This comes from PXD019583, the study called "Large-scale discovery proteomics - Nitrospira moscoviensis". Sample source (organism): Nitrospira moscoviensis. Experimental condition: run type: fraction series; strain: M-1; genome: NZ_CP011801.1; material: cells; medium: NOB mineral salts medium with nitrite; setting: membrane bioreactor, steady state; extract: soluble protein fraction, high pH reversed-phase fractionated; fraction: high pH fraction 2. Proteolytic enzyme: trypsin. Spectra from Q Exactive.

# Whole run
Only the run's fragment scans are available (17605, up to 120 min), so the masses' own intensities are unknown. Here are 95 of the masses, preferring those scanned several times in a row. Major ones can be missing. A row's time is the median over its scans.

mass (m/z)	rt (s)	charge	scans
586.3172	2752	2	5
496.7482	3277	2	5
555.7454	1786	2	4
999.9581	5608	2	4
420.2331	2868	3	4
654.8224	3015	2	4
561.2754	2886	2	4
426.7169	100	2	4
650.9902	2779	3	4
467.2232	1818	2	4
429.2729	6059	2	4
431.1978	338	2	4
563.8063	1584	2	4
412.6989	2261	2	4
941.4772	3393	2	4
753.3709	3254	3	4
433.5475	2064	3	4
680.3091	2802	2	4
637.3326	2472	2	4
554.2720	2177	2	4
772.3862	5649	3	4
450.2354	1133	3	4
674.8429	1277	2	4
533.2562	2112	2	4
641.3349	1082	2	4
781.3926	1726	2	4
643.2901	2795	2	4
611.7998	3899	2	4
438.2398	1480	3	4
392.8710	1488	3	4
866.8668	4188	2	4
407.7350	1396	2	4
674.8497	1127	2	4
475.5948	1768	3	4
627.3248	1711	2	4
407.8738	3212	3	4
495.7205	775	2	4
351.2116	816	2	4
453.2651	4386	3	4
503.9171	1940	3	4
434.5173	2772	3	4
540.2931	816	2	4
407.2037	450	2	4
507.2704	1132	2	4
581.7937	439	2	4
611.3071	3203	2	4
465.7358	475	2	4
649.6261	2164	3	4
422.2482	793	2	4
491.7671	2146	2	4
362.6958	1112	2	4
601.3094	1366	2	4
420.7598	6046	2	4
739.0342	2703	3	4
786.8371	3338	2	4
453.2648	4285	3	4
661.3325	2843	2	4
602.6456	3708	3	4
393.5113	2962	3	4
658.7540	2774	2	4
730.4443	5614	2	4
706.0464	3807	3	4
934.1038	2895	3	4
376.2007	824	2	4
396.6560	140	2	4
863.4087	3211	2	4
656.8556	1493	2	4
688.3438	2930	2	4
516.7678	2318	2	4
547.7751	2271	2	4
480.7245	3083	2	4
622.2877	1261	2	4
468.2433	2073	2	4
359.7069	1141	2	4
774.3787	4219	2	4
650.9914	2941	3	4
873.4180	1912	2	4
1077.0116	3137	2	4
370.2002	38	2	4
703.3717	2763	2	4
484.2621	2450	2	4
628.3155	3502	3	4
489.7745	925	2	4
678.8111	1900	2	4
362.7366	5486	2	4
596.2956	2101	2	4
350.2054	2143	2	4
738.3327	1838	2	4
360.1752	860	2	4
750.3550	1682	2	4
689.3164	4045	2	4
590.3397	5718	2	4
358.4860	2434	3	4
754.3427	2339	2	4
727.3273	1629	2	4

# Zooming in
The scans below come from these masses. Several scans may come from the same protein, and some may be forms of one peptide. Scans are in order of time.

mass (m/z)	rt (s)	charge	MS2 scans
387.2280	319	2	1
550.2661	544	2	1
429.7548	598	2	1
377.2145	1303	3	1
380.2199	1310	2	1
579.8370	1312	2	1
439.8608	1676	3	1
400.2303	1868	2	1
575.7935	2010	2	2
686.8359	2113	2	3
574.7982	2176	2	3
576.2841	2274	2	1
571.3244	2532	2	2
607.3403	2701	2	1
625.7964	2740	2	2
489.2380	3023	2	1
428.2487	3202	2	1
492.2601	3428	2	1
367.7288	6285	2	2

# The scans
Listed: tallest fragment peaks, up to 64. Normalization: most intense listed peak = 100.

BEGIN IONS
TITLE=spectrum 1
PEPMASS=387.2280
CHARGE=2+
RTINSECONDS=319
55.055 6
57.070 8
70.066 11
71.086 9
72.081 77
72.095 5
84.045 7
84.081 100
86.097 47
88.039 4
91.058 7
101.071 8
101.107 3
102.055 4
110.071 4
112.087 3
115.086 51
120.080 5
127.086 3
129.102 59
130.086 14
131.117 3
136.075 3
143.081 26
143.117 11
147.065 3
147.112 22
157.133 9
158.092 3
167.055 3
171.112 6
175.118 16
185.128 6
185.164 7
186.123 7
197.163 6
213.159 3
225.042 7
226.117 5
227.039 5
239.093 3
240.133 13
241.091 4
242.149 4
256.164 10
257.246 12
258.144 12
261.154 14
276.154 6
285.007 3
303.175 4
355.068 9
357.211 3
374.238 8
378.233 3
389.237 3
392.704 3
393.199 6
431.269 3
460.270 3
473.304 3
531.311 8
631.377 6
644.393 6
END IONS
Interpretation: AAGTVLNK - 99%
Source protein: HD/PDEase domain-containing protein (NITMOv2_3545, A0A0K2GH56)
Fragment assignments: 147.11 is y1 +K, 261.15 is y2 +N, 374.24 is y3 +L, 473.30 is y4 +V, 631.38 is y6 +GT, 143.08 is b2 +AA, 129.10 is y1-H2O, 130.09 is y1-NH3, 357.21 is y3-NH3, 115.09 is a2, 240.13 is int. GTV-H2O, 258.14 is int. GTV, 72.08 is immonium V, 84.08 is immonium K-NH3, 86.10 is immonium L/I, 101.11 is immonium K

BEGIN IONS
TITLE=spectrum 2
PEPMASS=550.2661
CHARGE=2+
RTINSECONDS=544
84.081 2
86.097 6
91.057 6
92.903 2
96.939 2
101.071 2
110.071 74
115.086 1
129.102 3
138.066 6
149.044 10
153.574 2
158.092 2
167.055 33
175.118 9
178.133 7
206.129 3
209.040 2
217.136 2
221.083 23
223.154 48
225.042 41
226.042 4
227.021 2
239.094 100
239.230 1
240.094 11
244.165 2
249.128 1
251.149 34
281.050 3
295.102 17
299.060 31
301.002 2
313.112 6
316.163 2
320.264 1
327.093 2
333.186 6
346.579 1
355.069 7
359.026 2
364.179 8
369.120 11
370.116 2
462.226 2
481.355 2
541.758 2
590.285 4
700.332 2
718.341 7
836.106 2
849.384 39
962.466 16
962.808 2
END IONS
Interpretation: HLMQQESAR - 99%
Source protein: Phytoene synthase (crtB, A0A0K2GA75)
Fragment assignments: 175.12 is y1 +R, 333.19 is y3 +SA, 462.23 is y4 +E, 590.29 is y5 +Q, 718.34 is y6 +Q, 849.38 is y7 +M, 962.47 is y8 +L, 251.15 is b2 +HL, 158.09 is y1-NH3, 316.16 is y3-NH3, 700.33 is y6-H2O, 364.18 is b3-H2O, 223.15 is a2, 541.76 is precursor-NH3++, 86.10 is immonium L/I, 101.07 is immonium Q, 110.07 is immonium H

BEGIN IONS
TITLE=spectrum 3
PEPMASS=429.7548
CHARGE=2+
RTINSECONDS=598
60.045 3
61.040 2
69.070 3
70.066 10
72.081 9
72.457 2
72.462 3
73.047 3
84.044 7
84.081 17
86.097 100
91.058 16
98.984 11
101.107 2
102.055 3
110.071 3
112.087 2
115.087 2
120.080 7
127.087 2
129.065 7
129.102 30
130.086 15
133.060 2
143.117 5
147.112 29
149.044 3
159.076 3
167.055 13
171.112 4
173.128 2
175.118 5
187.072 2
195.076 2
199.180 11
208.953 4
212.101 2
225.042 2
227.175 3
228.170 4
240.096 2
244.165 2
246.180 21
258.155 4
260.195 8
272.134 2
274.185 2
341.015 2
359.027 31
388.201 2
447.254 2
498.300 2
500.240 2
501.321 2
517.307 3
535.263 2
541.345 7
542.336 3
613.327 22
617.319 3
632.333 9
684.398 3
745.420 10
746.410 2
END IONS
Interpretation: ILDRDVK - 99%
Source protein: HD/PDEase domain-containing protein (NITMOv2_3545, A0A0K2GH56)
Fragment assignments: 147.11 is y1 +K, 246.18 is y2 +V, 517.31 is y4 +RD, 632.33 is y5 +D, 745.42 is y6 +L, 227.18 is b2 +IL, 498.30 is b4 +DR, 613.33 is b5 +D, 129.10 is y1-H2O, 130.09 is y1-NH3, 228.17 is y2-H2O, 199.18 is a2, 272.13 is int. DR, 500.24 is int. LDRD, 72.08 is immonium V, 84.08 is immonium K-NH3, 86.10 is immonium L/I, 101.11 is immonium K, 112.09 is immonium R-NH3

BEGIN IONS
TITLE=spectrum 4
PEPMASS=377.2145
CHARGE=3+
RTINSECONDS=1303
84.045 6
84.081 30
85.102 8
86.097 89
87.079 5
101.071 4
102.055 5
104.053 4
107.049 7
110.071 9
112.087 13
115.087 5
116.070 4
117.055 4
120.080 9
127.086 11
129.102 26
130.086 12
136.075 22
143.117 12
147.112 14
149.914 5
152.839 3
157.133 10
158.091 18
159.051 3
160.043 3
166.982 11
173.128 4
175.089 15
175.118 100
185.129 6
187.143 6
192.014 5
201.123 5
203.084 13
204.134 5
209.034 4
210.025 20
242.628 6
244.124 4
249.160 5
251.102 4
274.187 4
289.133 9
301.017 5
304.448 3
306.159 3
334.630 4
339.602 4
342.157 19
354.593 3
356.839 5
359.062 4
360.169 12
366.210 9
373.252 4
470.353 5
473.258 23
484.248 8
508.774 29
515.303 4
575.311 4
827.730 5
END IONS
Interpretation: LAVDREAVTR - 95%
Source protein: Argininosuccinate lyase (argH, A0A0K2G7A4)
Fragment assignments: 175.12 is y1 +R, 575.31 is y5, 366.21 is y6++ +R, 473.26 is y8++ +VD, 508.77 is y9++ +A, 185.13 is b2 +LA, 158.09 is y1-NH3, 157.13 is a2, 84.05 is immonium E-H2O, 86.10 is immonium L/I, 102.06 is immonium E, 112.09 is immonium R-NH3

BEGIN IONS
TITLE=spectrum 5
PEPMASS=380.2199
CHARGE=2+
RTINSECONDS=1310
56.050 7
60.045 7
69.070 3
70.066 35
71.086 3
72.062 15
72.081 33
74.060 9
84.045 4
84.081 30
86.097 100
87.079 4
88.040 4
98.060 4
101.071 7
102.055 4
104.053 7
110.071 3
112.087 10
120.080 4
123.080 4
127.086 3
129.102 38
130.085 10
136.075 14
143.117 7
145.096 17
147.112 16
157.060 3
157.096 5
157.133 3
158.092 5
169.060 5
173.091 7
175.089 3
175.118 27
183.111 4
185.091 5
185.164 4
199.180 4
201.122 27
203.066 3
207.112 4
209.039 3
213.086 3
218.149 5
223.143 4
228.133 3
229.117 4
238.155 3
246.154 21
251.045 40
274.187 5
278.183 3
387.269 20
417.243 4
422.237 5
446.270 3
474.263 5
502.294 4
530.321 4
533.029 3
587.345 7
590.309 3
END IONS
Interpretation: TAILDAR - 90%
Source protein: Sulfurtransferase (NITMOv2_3597, A0A0K2GGM9)
Fragment assignments: 175.12 is y1 +R, 246.15 is y2 +A, 474.26 is y4 +LD, 587.35 is y5 +I, 173.09 is b2 +TA, 158.09 is y1-NH3, 74.06 is a1, 145.10 is a2, 86.10 is immonium L/I, 88.04 is immonium D, 112.09 is immonium R-NH3

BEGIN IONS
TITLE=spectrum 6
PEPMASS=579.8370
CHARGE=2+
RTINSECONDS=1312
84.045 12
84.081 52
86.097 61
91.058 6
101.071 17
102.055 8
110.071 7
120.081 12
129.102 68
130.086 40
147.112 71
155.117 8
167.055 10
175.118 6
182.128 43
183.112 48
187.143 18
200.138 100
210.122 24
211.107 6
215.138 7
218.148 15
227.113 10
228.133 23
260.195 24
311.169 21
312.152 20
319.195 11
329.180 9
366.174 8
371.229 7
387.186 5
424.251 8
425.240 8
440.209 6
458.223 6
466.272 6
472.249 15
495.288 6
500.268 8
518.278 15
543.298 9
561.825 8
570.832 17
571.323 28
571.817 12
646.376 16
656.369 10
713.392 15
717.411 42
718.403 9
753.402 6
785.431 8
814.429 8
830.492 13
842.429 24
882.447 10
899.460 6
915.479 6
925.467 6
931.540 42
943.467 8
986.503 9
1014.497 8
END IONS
Interpretation: QVTIAKEELK - 99%
Source protein: Sulfurtransferase (NITMOv2_3597, A0A0K2GGM9)
Fragment assignments: 147.11 is y1 +K, 260.20 is y2 +L, 518.28 is y4 +EE, 646.38 is y5 +K, 717.41 is y6 +A, 830.49 is y7 +I, 931.54 is y8 +T, 466.27 is y8++, 228.13 is b2 +QV, 329.18 is b3 +T, 129.10 is y1-H2O, 130.09 is y1-NH3, 371.23 is y3-H2O, 500.27 is y4-H2O, 210.12 is b2-H2O, 211.11 is b2-NH3, 311.17 is b3-H2O, 312.15 is b3-NH3, 424.25 is b4-H2O, 425.24 is b4-NH3, 495.29 is b5-H2O, 753.40 is b7-NH3, 882.45 is b8-NH3, 101.07 is a1, 200.14 is a2, 570.83 is precursor-H2O++, 571.32 is precursor-NH3++, 187.14 is int. TI-CO, 215.14 is int. TI, 387.19 is int. KEE, 458.22 is int. AKEE, 84.05 is immonium E-H2O, 84.08 is immonium K-NH3, 86.10 is immonium L/I, 102.06 is immonium E

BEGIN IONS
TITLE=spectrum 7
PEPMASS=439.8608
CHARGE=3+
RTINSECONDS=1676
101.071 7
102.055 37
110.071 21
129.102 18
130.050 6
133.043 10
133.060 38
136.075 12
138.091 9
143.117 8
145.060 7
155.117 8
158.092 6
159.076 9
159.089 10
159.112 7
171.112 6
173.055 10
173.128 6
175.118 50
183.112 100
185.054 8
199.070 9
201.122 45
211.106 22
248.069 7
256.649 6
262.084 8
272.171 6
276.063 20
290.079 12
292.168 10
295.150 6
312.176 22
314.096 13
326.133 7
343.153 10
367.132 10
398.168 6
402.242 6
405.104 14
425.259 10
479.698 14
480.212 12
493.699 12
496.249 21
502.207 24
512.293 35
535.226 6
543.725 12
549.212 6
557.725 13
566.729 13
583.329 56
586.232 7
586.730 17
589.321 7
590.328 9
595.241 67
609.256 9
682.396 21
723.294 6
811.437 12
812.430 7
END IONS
Interpretation: unknown

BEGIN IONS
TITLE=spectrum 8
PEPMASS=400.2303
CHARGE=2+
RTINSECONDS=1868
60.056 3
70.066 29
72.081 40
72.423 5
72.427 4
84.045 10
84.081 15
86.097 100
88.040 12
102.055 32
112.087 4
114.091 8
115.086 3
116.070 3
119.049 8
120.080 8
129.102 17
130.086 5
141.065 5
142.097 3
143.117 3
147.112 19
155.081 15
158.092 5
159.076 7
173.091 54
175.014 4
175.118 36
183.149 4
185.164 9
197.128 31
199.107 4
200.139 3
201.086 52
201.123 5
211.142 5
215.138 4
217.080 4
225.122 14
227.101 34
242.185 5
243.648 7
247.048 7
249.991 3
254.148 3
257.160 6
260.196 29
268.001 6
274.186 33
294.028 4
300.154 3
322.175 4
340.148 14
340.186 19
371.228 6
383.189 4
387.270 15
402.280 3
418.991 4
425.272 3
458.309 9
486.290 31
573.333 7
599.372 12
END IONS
Interpretation: AELPEIK - 90%
Source protein: Heat shock protein, Hsp20 family (NITMOv2_3932, A0A0K2GI74)
Fragment assignments: 147.11 is y1 +K, 260.20 is y2 +I, 486.29 is y4 +PE, 243.65 is y4++, 599.37 is y5 +L, 201.09 is b2 +AE, 129.10 is y1-H2O, 130.09 is y1-NH3, 242.19 is y2-H2O, 371.23 is y3-H2O, 173.09 is a2, 183.15 is int. LP-CO, 199.11 is int. PE-CO, 211.14 is int. LP, 227.10 is int. PE, 322.18 is int. ELP-H2O, 340.19 is int. ELP, 70.07 is immonium P, 84.05 is immonium E-H2O, 84.08 is immonium K-NH3, 86.10 is immonium L/I, 102.06 is immonium E

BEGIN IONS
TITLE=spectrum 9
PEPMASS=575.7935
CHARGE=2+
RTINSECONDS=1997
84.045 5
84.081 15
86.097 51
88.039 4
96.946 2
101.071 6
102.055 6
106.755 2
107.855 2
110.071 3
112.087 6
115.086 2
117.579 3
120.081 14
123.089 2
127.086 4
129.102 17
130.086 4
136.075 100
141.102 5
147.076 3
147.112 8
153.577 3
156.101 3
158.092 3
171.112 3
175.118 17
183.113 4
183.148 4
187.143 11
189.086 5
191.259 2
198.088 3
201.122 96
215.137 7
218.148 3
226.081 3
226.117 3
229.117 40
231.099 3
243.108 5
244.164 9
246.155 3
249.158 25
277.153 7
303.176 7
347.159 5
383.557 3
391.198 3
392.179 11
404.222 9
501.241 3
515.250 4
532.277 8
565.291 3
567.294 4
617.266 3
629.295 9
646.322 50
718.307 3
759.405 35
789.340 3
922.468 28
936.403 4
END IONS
Interpretation: DIYINQTGAR - 99%
Source protein: Hemoglobin-like protein HbN (Modular protein) (Modular protein) (NITMOv2_4131, A0A0K2GHS1) (or a close relative)
Fragment assignments: 175.12 is y1 +R, 246.16 is y2 +A, 303.18 is y3 +G, 404.22 is y4 +T, 532.28 is y5 +Q, 646.32 is y6 +N, 759.41 is y7 +I, 922.47 is y8 +Y, 229.12 is b2 +DI, 392.18 is b3 +Y, 158.09 is y1-NH3, 515.25 is y5-NH3, 629.30 is y6-NH3, 88.04 is a1, 201.12 is a2, 243.11 is int. NQ, 249.16 is int. IY-CO, 277.15 is int. IY, 391.20 is int. YIN, 84.05 is immonium Q-NH3, 86.10 is immonium L/I, 101.07 is immonium Q, 112.09 is immonium R-NH3, 136.08 is immonium Y

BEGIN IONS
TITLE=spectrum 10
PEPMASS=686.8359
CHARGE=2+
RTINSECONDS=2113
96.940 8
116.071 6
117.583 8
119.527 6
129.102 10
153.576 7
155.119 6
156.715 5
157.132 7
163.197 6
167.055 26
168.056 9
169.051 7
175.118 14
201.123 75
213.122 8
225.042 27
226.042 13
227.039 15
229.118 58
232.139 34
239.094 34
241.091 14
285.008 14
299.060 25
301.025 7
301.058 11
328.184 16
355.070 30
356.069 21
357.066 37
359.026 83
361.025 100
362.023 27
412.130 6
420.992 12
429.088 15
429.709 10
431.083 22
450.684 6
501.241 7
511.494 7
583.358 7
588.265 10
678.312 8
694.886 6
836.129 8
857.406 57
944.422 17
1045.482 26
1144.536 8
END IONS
Interpretation: DIVTSPTASGPDGR - 99%
Source protein: Hemoglobin-like protein HbN (Modular protein) (Modular protein) (NITMOv2_4131, A0A0K2GHS1) (or a close relative)
Fragment assignments: 175.12 is y1 +R, 232.14 is y2 +G, 501.24 is y5 +GPD, 588.27 is y6 +S, 857.41 is y9 +PTA, 1045.48 is y11 +TS, 229.12 is b2 +DI, 328.18 is b3 +V, 201.12 is a2, 678.31 is precursor-NH3++

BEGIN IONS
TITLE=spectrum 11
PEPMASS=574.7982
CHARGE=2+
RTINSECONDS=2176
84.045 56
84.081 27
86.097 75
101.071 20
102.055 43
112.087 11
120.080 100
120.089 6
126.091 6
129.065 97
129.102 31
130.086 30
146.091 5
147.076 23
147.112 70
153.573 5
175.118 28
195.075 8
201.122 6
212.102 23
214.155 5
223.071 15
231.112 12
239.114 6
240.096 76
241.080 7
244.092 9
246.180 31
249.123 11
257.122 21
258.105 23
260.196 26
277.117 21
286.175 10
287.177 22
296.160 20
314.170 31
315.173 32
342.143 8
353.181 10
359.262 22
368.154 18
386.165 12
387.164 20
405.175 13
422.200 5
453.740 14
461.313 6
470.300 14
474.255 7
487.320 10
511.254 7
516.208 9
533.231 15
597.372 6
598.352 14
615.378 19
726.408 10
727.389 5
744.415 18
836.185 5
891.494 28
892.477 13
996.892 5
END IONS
Interpretation: EQFEQQIVK - 99%
Source protein: HD/PDEase domain-containing protein (NITMOv2_3545, A0A0K2GH56)
Fragment assignments: 147.11 is y1 +K, 246.18 is y2 +V, 359.26 is y3 +I, 487.32 is y4 +Q, 615.38 is y5 +Q, 744.42 is y6 +E, 891.49 is y7 +F, 258.11 is b2 +EQ, 405.18 is b3 +F, 129.10 is y1-H2O, 130.09 is y1-NH3, 598.35 is y5-NH3, 726.41 is y6-H2O, 727.39 is y6-NH3, 240.10 is b2-H2O, 241.08 is b2-NH3, 387.16 is b3-H2O, 516.21 is b4-H2O, 102.06 is a1, 249.12 is int. FE-CO, 257.12 is int. QQ, 277.12 is int. FE, 368.15 is int. EQQ-H2O, 386.17 is int. EQQ, 533.23 is int. QFEQ, 84.05 is immonium E-H2O, 84.08 is immonium K-NH3, 86.10 is immonium L/I, 101.07 is immonium Q, 120.08 is immonium F

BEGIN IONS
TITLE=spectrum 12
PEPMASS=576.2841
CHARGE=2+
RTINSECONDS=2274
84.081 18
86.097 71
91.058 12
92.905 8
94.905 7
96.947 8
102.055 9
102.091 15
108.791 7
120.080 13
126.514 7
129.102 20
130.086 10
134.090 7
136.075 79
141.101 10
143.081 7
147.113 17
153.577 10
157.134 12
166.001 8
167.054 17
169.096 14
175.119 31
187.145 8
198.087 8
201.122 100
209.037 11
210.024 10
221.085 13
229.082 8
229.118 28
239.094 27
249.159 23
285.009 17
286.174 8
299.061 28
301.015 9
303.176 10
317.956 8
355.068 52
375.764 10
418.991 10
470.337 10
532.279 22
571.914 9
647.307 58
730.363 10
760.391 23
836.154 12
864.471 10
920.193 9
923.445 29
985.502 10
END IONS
Relative to scan 9, the neutral mass is about 0.98 Da heavier. Recurring here: that scan's b2, y1, y3 and y5. Shifted by that mass: scan 9's y6 to 647.31, y7 to 760.39, y8 to 923.45.
Interpretation: DIYIN(+0.98)QTGAR - 99%
Source protein: Hemoglobin-like protein HbN (Modular protein) (Modular protein) (NITMOv2_4131, A0A0K2GHS1) (or a close relative)
Fragment assignments: 175.12 is y1 +R, 303.18 is y3 +GA, 532.28 is y5 +QT, 647.31 is y6 +N(+0.98), 760.39 is y7 +I, 923.45 is y8 +Y, 229.12 is b2 +DI, 201.12 is a2, 86.10 is immonium L/I, 136.08 is immonium Y

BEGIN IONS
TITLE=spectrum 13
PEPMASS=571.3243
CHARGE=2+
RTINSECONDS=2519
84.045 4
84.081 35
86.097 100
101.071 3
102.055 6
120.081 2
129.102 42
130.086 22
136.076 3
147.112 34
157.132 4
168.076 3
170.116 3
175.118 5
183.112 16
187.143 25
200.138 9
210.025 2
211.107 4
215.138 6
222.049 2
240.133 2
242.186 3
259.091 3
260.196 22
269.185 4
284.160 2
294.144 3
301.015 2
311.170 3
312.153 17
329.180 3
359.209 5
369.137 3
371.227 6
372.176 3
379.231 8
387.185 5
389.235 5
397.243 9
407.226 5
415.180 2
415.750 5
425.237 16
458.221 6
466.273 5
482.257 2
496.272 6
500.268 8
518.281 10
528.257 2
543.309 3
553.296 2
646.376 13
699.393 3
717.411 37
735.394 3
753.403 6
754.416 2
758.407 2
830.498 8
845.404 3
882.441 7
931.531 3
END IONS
Against scan 6, the neutral mass is about 17.03 Da lighter. Shared peaks include that scan's y1, y2, y4, y5, y6, y7, y8 and y8++. Shifted by that mass: that scan's b2 to 211.11, b3 to 312.15.
Interpretation: (-17.03)-QVTIAKEELK - 99%
Source protein: Sulfurtransferase (NITMOv2_3597, A0A0K2GGM9)
Fragment assignments: 147.11 is y1 +K, 260.20 is y2 +L, 389.24 is y3 +E, 518.28 is y4 +E, 646.38 is y5 +K, 717.41 is y6 +A, 359.21 is y6++, 830.50 is y7 +I, 415.75 is y7++, 931.53 is y8 +T, 466.27 is y8++, 211.11 is b2 +(-17.03)-QV, 312.15 is b3 +T, 425.24 is b4 +I, 496.27 is b5 +A, 753.40 is b7 +KE, 882.44 is b8 +E, 129.10 is y1-H2O, 130.09 is y1-NH3, 242.19 is y2-H2O, 371.23 is y3-H2O, 500.27 is y4-H2O, 699.39 is y6-H2O, 294.14 is b3-H2O, 407.23 is b4-H2O, 735.39 is b7-H2O, 84.05 is a1, 183.11 is a2, 284.16 is a3, 397.24 is a4, 187.14 is int. TI-CO, 200.14 is int. AK, 215.14 is int. TI, 259.09 is int. EE, 311.17 is int. AKE-H2O, 329.18 is int. AKE, 372.18 is int. EEL, 387.19 is int. KEE, 458.22 is int. AKEE, 84.08 is immonium K-NH3, 86.10 is immonium L/I, 101.07 is immonium Q, 102.06 is immonium E

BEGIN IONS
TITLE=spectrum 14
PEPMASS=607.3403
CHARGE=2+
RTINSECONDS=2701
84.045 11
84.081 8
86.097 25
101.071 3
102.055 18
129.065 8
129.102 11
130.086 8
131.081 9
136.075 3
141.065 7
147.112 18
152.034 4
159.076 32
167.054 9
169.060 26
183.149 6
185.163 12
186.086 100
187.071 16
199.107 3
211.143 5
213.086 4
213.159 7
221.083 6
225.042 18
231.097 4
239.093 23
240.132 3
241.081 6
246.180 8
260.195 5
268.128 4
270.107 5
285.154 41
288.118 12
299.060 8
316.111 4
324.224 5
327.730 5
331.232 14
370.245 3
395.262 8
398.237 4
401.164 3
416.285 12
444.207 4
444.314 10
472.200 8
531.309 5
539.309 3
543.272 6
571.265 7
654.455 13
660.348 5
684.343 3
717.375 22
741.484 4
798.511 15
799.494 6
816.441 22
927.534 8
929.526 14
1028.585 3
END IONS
Interpretation: GQVIVGEDGLVK - 99%
Source protein: Cell shape determination protein CcmA (NITMOv2_4096, A0A0K2GHP5)
Fragment assignments: 147.11 is y1 +K, 246.18 is y2 +V, 416.29 is y4 +GL, 531.31 is y5 +D, 660.35 is y6 +E, 717.38 is y7 +G, 816.44 is y8 +V, 929.53 is y9 +I, 1028.59 is y10 +V, 186.09 is b2 +GQ, 285.15 is b3 +V, 398.24 is b4 +I, 129.10 is y1-H2O, 130.09 is y1-NH3, 169.06 is b2-NH3, 268.13 is b3-NH3, 370.25 is a4, 185.16 is int. VI-CO, 187.07 is int. GE, 213.16 is int. VI, 401.16 is int. VGED, 84.05 is immonium E-H2O, 84.08 is immonium K-NH3, 86.10 is immonium L/I, 101.07 is immonium Q, 102.06 is immonium E
Probably mixed in: TGEEGSPIIALK, 2+, precursor 607.83. Ions: 159.08 is b2, 260.20 is y2, 288.12 is b3, 331.23 is y3, 444.31 is y4, 654.46 is y6, 741.48 is y7

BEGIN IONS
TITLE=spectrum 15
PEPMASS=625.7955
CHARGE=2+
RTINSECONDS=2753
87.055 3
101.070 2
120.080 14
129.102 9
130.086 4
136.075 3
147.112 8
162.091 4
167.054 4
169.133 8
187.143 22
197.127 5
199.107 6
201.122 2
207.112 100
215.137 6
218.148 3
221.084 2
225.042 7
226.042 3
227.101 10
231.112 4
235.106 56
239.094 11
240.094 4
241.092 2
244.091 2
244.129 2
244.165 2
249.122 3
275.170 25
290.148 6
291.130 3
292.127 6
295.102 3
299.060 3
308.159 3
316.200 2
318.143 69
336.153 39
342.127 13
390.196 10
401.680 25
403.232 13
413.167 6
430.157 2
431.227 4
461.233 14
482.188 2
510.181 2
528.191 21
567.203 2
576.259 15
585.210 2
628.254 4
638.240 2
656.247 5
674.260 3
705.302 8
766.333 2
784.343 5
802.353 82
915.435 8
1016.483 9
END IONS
Interpretation: SFTLPEDADGAK - 99%
Source protein: Heat shock protein, Hsp20 family (NITMOv2_3932, A0A0K2GI74)
Fragment assignments: 147.11 is y1 +K, 218.15 is y2 +A, 275.17 is y3 +G, 390.20 is y4 +D, 461.23 is y5 +A, 576.26 is y6 +D, 705.30 is y7 +E, 802.35 is y8 +P, 401.68 is y8++, 915.44 is y9 +L, 1016.48 is y10 +T, 235.11 is b2 +SF, 336.15 is b3 +T, 129.10 is y1-H2O, 130.09 is y1-NH3, 201.12 is y2-NH3, 784.34 is y8-H2O, 318.14 is b3-H2O, 431.23 is b4-H2O, 207.11 is a2, 308.16 is a3, 187.14 is int. TL-CO, 197.13 is int. TL-H2O, 199.11 is int. PE-CO, 215.14 is int. TL, 227.10 is int. PE, 231.11 is int. FT-H2O, 244.09 is int. ADG, 249.12 is int. FT, 342.13 is int. PED, 413.17 is int. PEDA, 528.19 is int. PEDAD, 585.21 is int. PEDADG, 120.08 is immonium F

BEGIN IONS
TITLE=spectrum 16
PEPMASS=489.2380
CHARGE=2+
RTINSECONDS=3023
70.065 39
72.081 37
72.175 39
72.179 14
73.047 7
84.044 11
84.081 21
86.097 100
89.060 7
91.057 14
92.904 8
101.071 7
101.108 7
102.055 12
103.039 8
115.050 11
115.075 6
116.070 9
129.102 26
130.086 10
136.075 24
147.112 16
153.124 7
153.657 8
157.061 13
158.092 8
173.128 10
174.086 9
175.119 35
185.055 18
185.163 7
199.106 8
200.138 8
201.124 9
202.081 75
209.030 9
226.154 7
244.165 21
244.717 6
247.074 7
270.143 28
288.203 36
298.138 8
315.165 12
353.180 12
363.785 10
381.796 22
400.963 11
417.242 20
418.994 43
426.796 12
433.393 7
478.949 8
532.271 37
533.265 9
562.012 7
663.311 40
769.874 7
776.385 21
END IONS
Interpretation: SNLMDELR - 99%
Source protein: Signal recognition particle receptor FtsY (ftsY, A0A0K2GIP2)
Fragment assignments: 175.12 is y1 +R, 288.20 is y2 +L, 417.24 is y3 +E, 532.27 is y4 +D, 663.31 is y5 +M, 202.08 is b2 +SN, 315.17 is b3 +L, 158.09 is y1-NH3, 185.06 is b2-NH3, 298.14 is b3-NH3, 174.09 is a2, 84.04 is immonium E-H2O, 86.10 is immonium L/I, 102.06 is immonium E

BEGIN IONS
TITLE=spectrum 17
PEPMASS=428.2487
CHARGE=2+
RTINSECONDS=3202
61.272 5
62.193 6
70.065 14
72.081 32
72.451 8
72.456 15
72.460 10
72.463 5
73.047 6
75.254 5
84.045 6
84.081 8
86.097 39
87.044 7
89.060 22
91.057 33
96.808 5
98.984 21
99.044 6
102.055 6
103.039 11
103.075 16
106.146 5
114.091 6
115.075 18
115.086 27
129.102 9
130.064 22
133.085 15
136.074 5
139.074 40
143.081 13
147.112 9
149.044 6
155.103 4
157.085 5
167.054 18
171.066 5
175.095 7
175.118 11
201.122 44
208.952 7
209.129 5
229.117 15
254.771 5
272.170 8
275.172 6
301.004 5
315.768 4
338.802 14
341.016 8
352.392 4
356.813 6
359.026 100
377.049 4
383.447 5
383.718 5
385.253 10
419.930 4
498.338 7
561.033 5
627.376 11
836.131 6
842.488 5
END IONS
Interpretation: DLEIPIR - 90%
Source protein: histidine kinase (NITMOv2_2894, A0A0K2GEB0)
Fragment assignments: 175.12 is y1 +R, 385.25 is y3 +PI, 498.34 is y4 +I, 627.38 is y5 +E, 229.12 is b2 +DL, 201.12 is a2, 70.07 is immonium P, 84.05 is immonium E-H2O, 86.10 is immonium L/I, 102.06 is immonium E

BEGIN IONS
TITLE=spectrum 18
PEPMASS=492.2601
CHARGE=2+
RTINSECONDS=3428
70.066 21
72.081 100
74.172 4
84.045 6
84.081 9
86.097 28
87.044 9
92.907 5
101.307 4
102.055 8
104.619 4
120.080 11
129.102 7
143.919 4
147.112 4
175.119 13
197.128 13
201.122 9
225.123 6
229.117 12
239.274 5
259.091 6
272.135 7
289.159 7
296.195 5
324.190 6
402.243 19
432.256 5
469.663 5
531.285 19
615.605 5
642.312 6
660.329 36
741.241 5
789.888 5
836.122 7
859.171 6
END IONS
Interpretation: (-17.03)-QIVEELNR - 99%
Source protein: ATP-dependent protease ATPase subunit HslU (hslU, A0A0K2G716)
Fragment assignments: 175.12 is y1 +R, 289.16 is y2 +N, 402.24 is y3 +L, 531.29 is y4 +E, 660.33 is y5 +E, 225.12 is b2 +(-17.03)-QI, 324.19 is b3 +V, 272.14 is y2-NH3, 642.31 is y5-H2O, 84.05 is a1, 197.13 is a2, 296.20 is a3, 201.12 is int. VE-CO, 229.12 is int. VE, 259.09 is int. EE, 72.08 is immonium V, 86.10 is immonium L/I, 102.06 is immonium E

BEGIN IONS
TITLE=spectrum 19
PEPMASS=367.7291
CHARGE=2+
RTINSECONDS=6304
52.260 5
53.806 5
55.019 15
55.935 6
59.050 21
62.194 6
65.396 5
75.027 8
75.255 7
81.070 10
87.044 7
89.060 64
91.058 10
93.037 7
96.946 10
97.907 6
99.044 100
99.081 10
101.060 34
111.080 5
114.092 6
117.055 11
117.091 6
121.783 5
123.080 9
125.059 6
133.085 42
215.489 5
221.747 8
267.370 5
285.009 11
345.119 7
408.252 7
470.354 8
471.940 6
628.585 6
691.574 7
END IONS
Interpretation: unidentified

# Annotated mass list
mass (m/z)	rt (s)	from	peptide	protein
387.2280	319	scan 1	AAGTVLNK	HD/PDEase domain-containing protein (A0A0K2GH56)
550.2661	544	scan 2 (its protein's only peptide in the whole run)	HLMQQESAR	crtB (rests on one peptide)
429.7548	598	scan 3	ILDRDVK	HD/PDEase domain-containing protein (A0A0K2GH56)
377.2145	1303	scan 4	LAVDREAVTR	argH
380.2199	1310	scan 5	TAILDAR	Sulfurtransferase (A0A0K2GGM9)
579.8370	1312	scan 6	QVTIAKEELK	Sulfurtransferase (A0A0K2GGM9)
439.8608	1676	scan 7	unassigned	-
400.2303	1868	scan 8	AELPEIK	Heat shock protein, Hsp20 family (A0A0K2GI74)
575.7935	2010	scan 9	DIYINQTGAR	Hemoglobin-like protein HbN (Modular protein) (Modular protein) (A0A0K2GHS1) (or a close relative)
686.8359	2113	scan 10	DIVTSPTASGPDGR	Hemoglobin-like protein HbN (Modular protein) (Modular protein) (A0A0K2GHS1) (or a close relative)
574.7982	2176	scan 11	EQFEQQIVK	HD/PDEase domain-containing protein (A0A0K2GH56)
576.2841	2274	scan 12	DIYIN(+0.98)QTGAR	Hemoglobin-like protein HbN (Modular protein) (Modular protein) (A0A0K2GHS1) (or a close relative)
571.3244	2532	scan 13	(-17.03)-QVTIAKEELK	Sulfurtransferase (A0A0K2GGM9)
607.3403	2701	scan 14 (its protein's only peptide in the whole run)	GQVIVGEDGLVK	Cell shape determination protein CcmA (A0A0K2GHP5) (rests on one peptide)
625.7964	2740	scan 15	SFTLPEDADGAK	Heat shock protein, Hsp20 family (A0A0K2GI74)
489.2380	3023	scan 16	SNLMDELR	ftsY
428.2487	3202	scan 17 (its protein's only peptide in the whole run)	DLEIPIR	histidine kinase (A0A0K2GEB0) (rests on one peptide)
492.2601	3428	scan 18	(-17.03)-QIVEELNR	hslU
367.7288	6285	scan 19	unassigned	-

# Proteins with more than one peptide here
- Scans 1, 3 and 11: 3 peptides of HD/PDEase domain-containing protein (NITMOv2_3545, A0A0K2GH56). These scans cover residues 341-347, 371-379 and 456-463 of its 472 residues.
- Scans 5, 6 and 13: 2 peptides of Sulfurtransferase (NITMOv2_3597, A0A0K2GGM9). These scans cover residues 146-155 and 165-171 of its 292 residues.
- Scans 8 and 15: 2 peptides of Heat shock protein, Hsp20 family (NITMOv2_3932, A0A0K2GI74). These scans cover residues 67-73 and 116-127 of its 157 residues.
- Scans 9, 10 and 12: 2 peptides of Hemoglobin-like protein HbN (Modular protein) (Modular protein) (NITMOv2_4131, A0A0K2GHS1). These scans cover residues 147-160 and 187-196 of its 306 residues.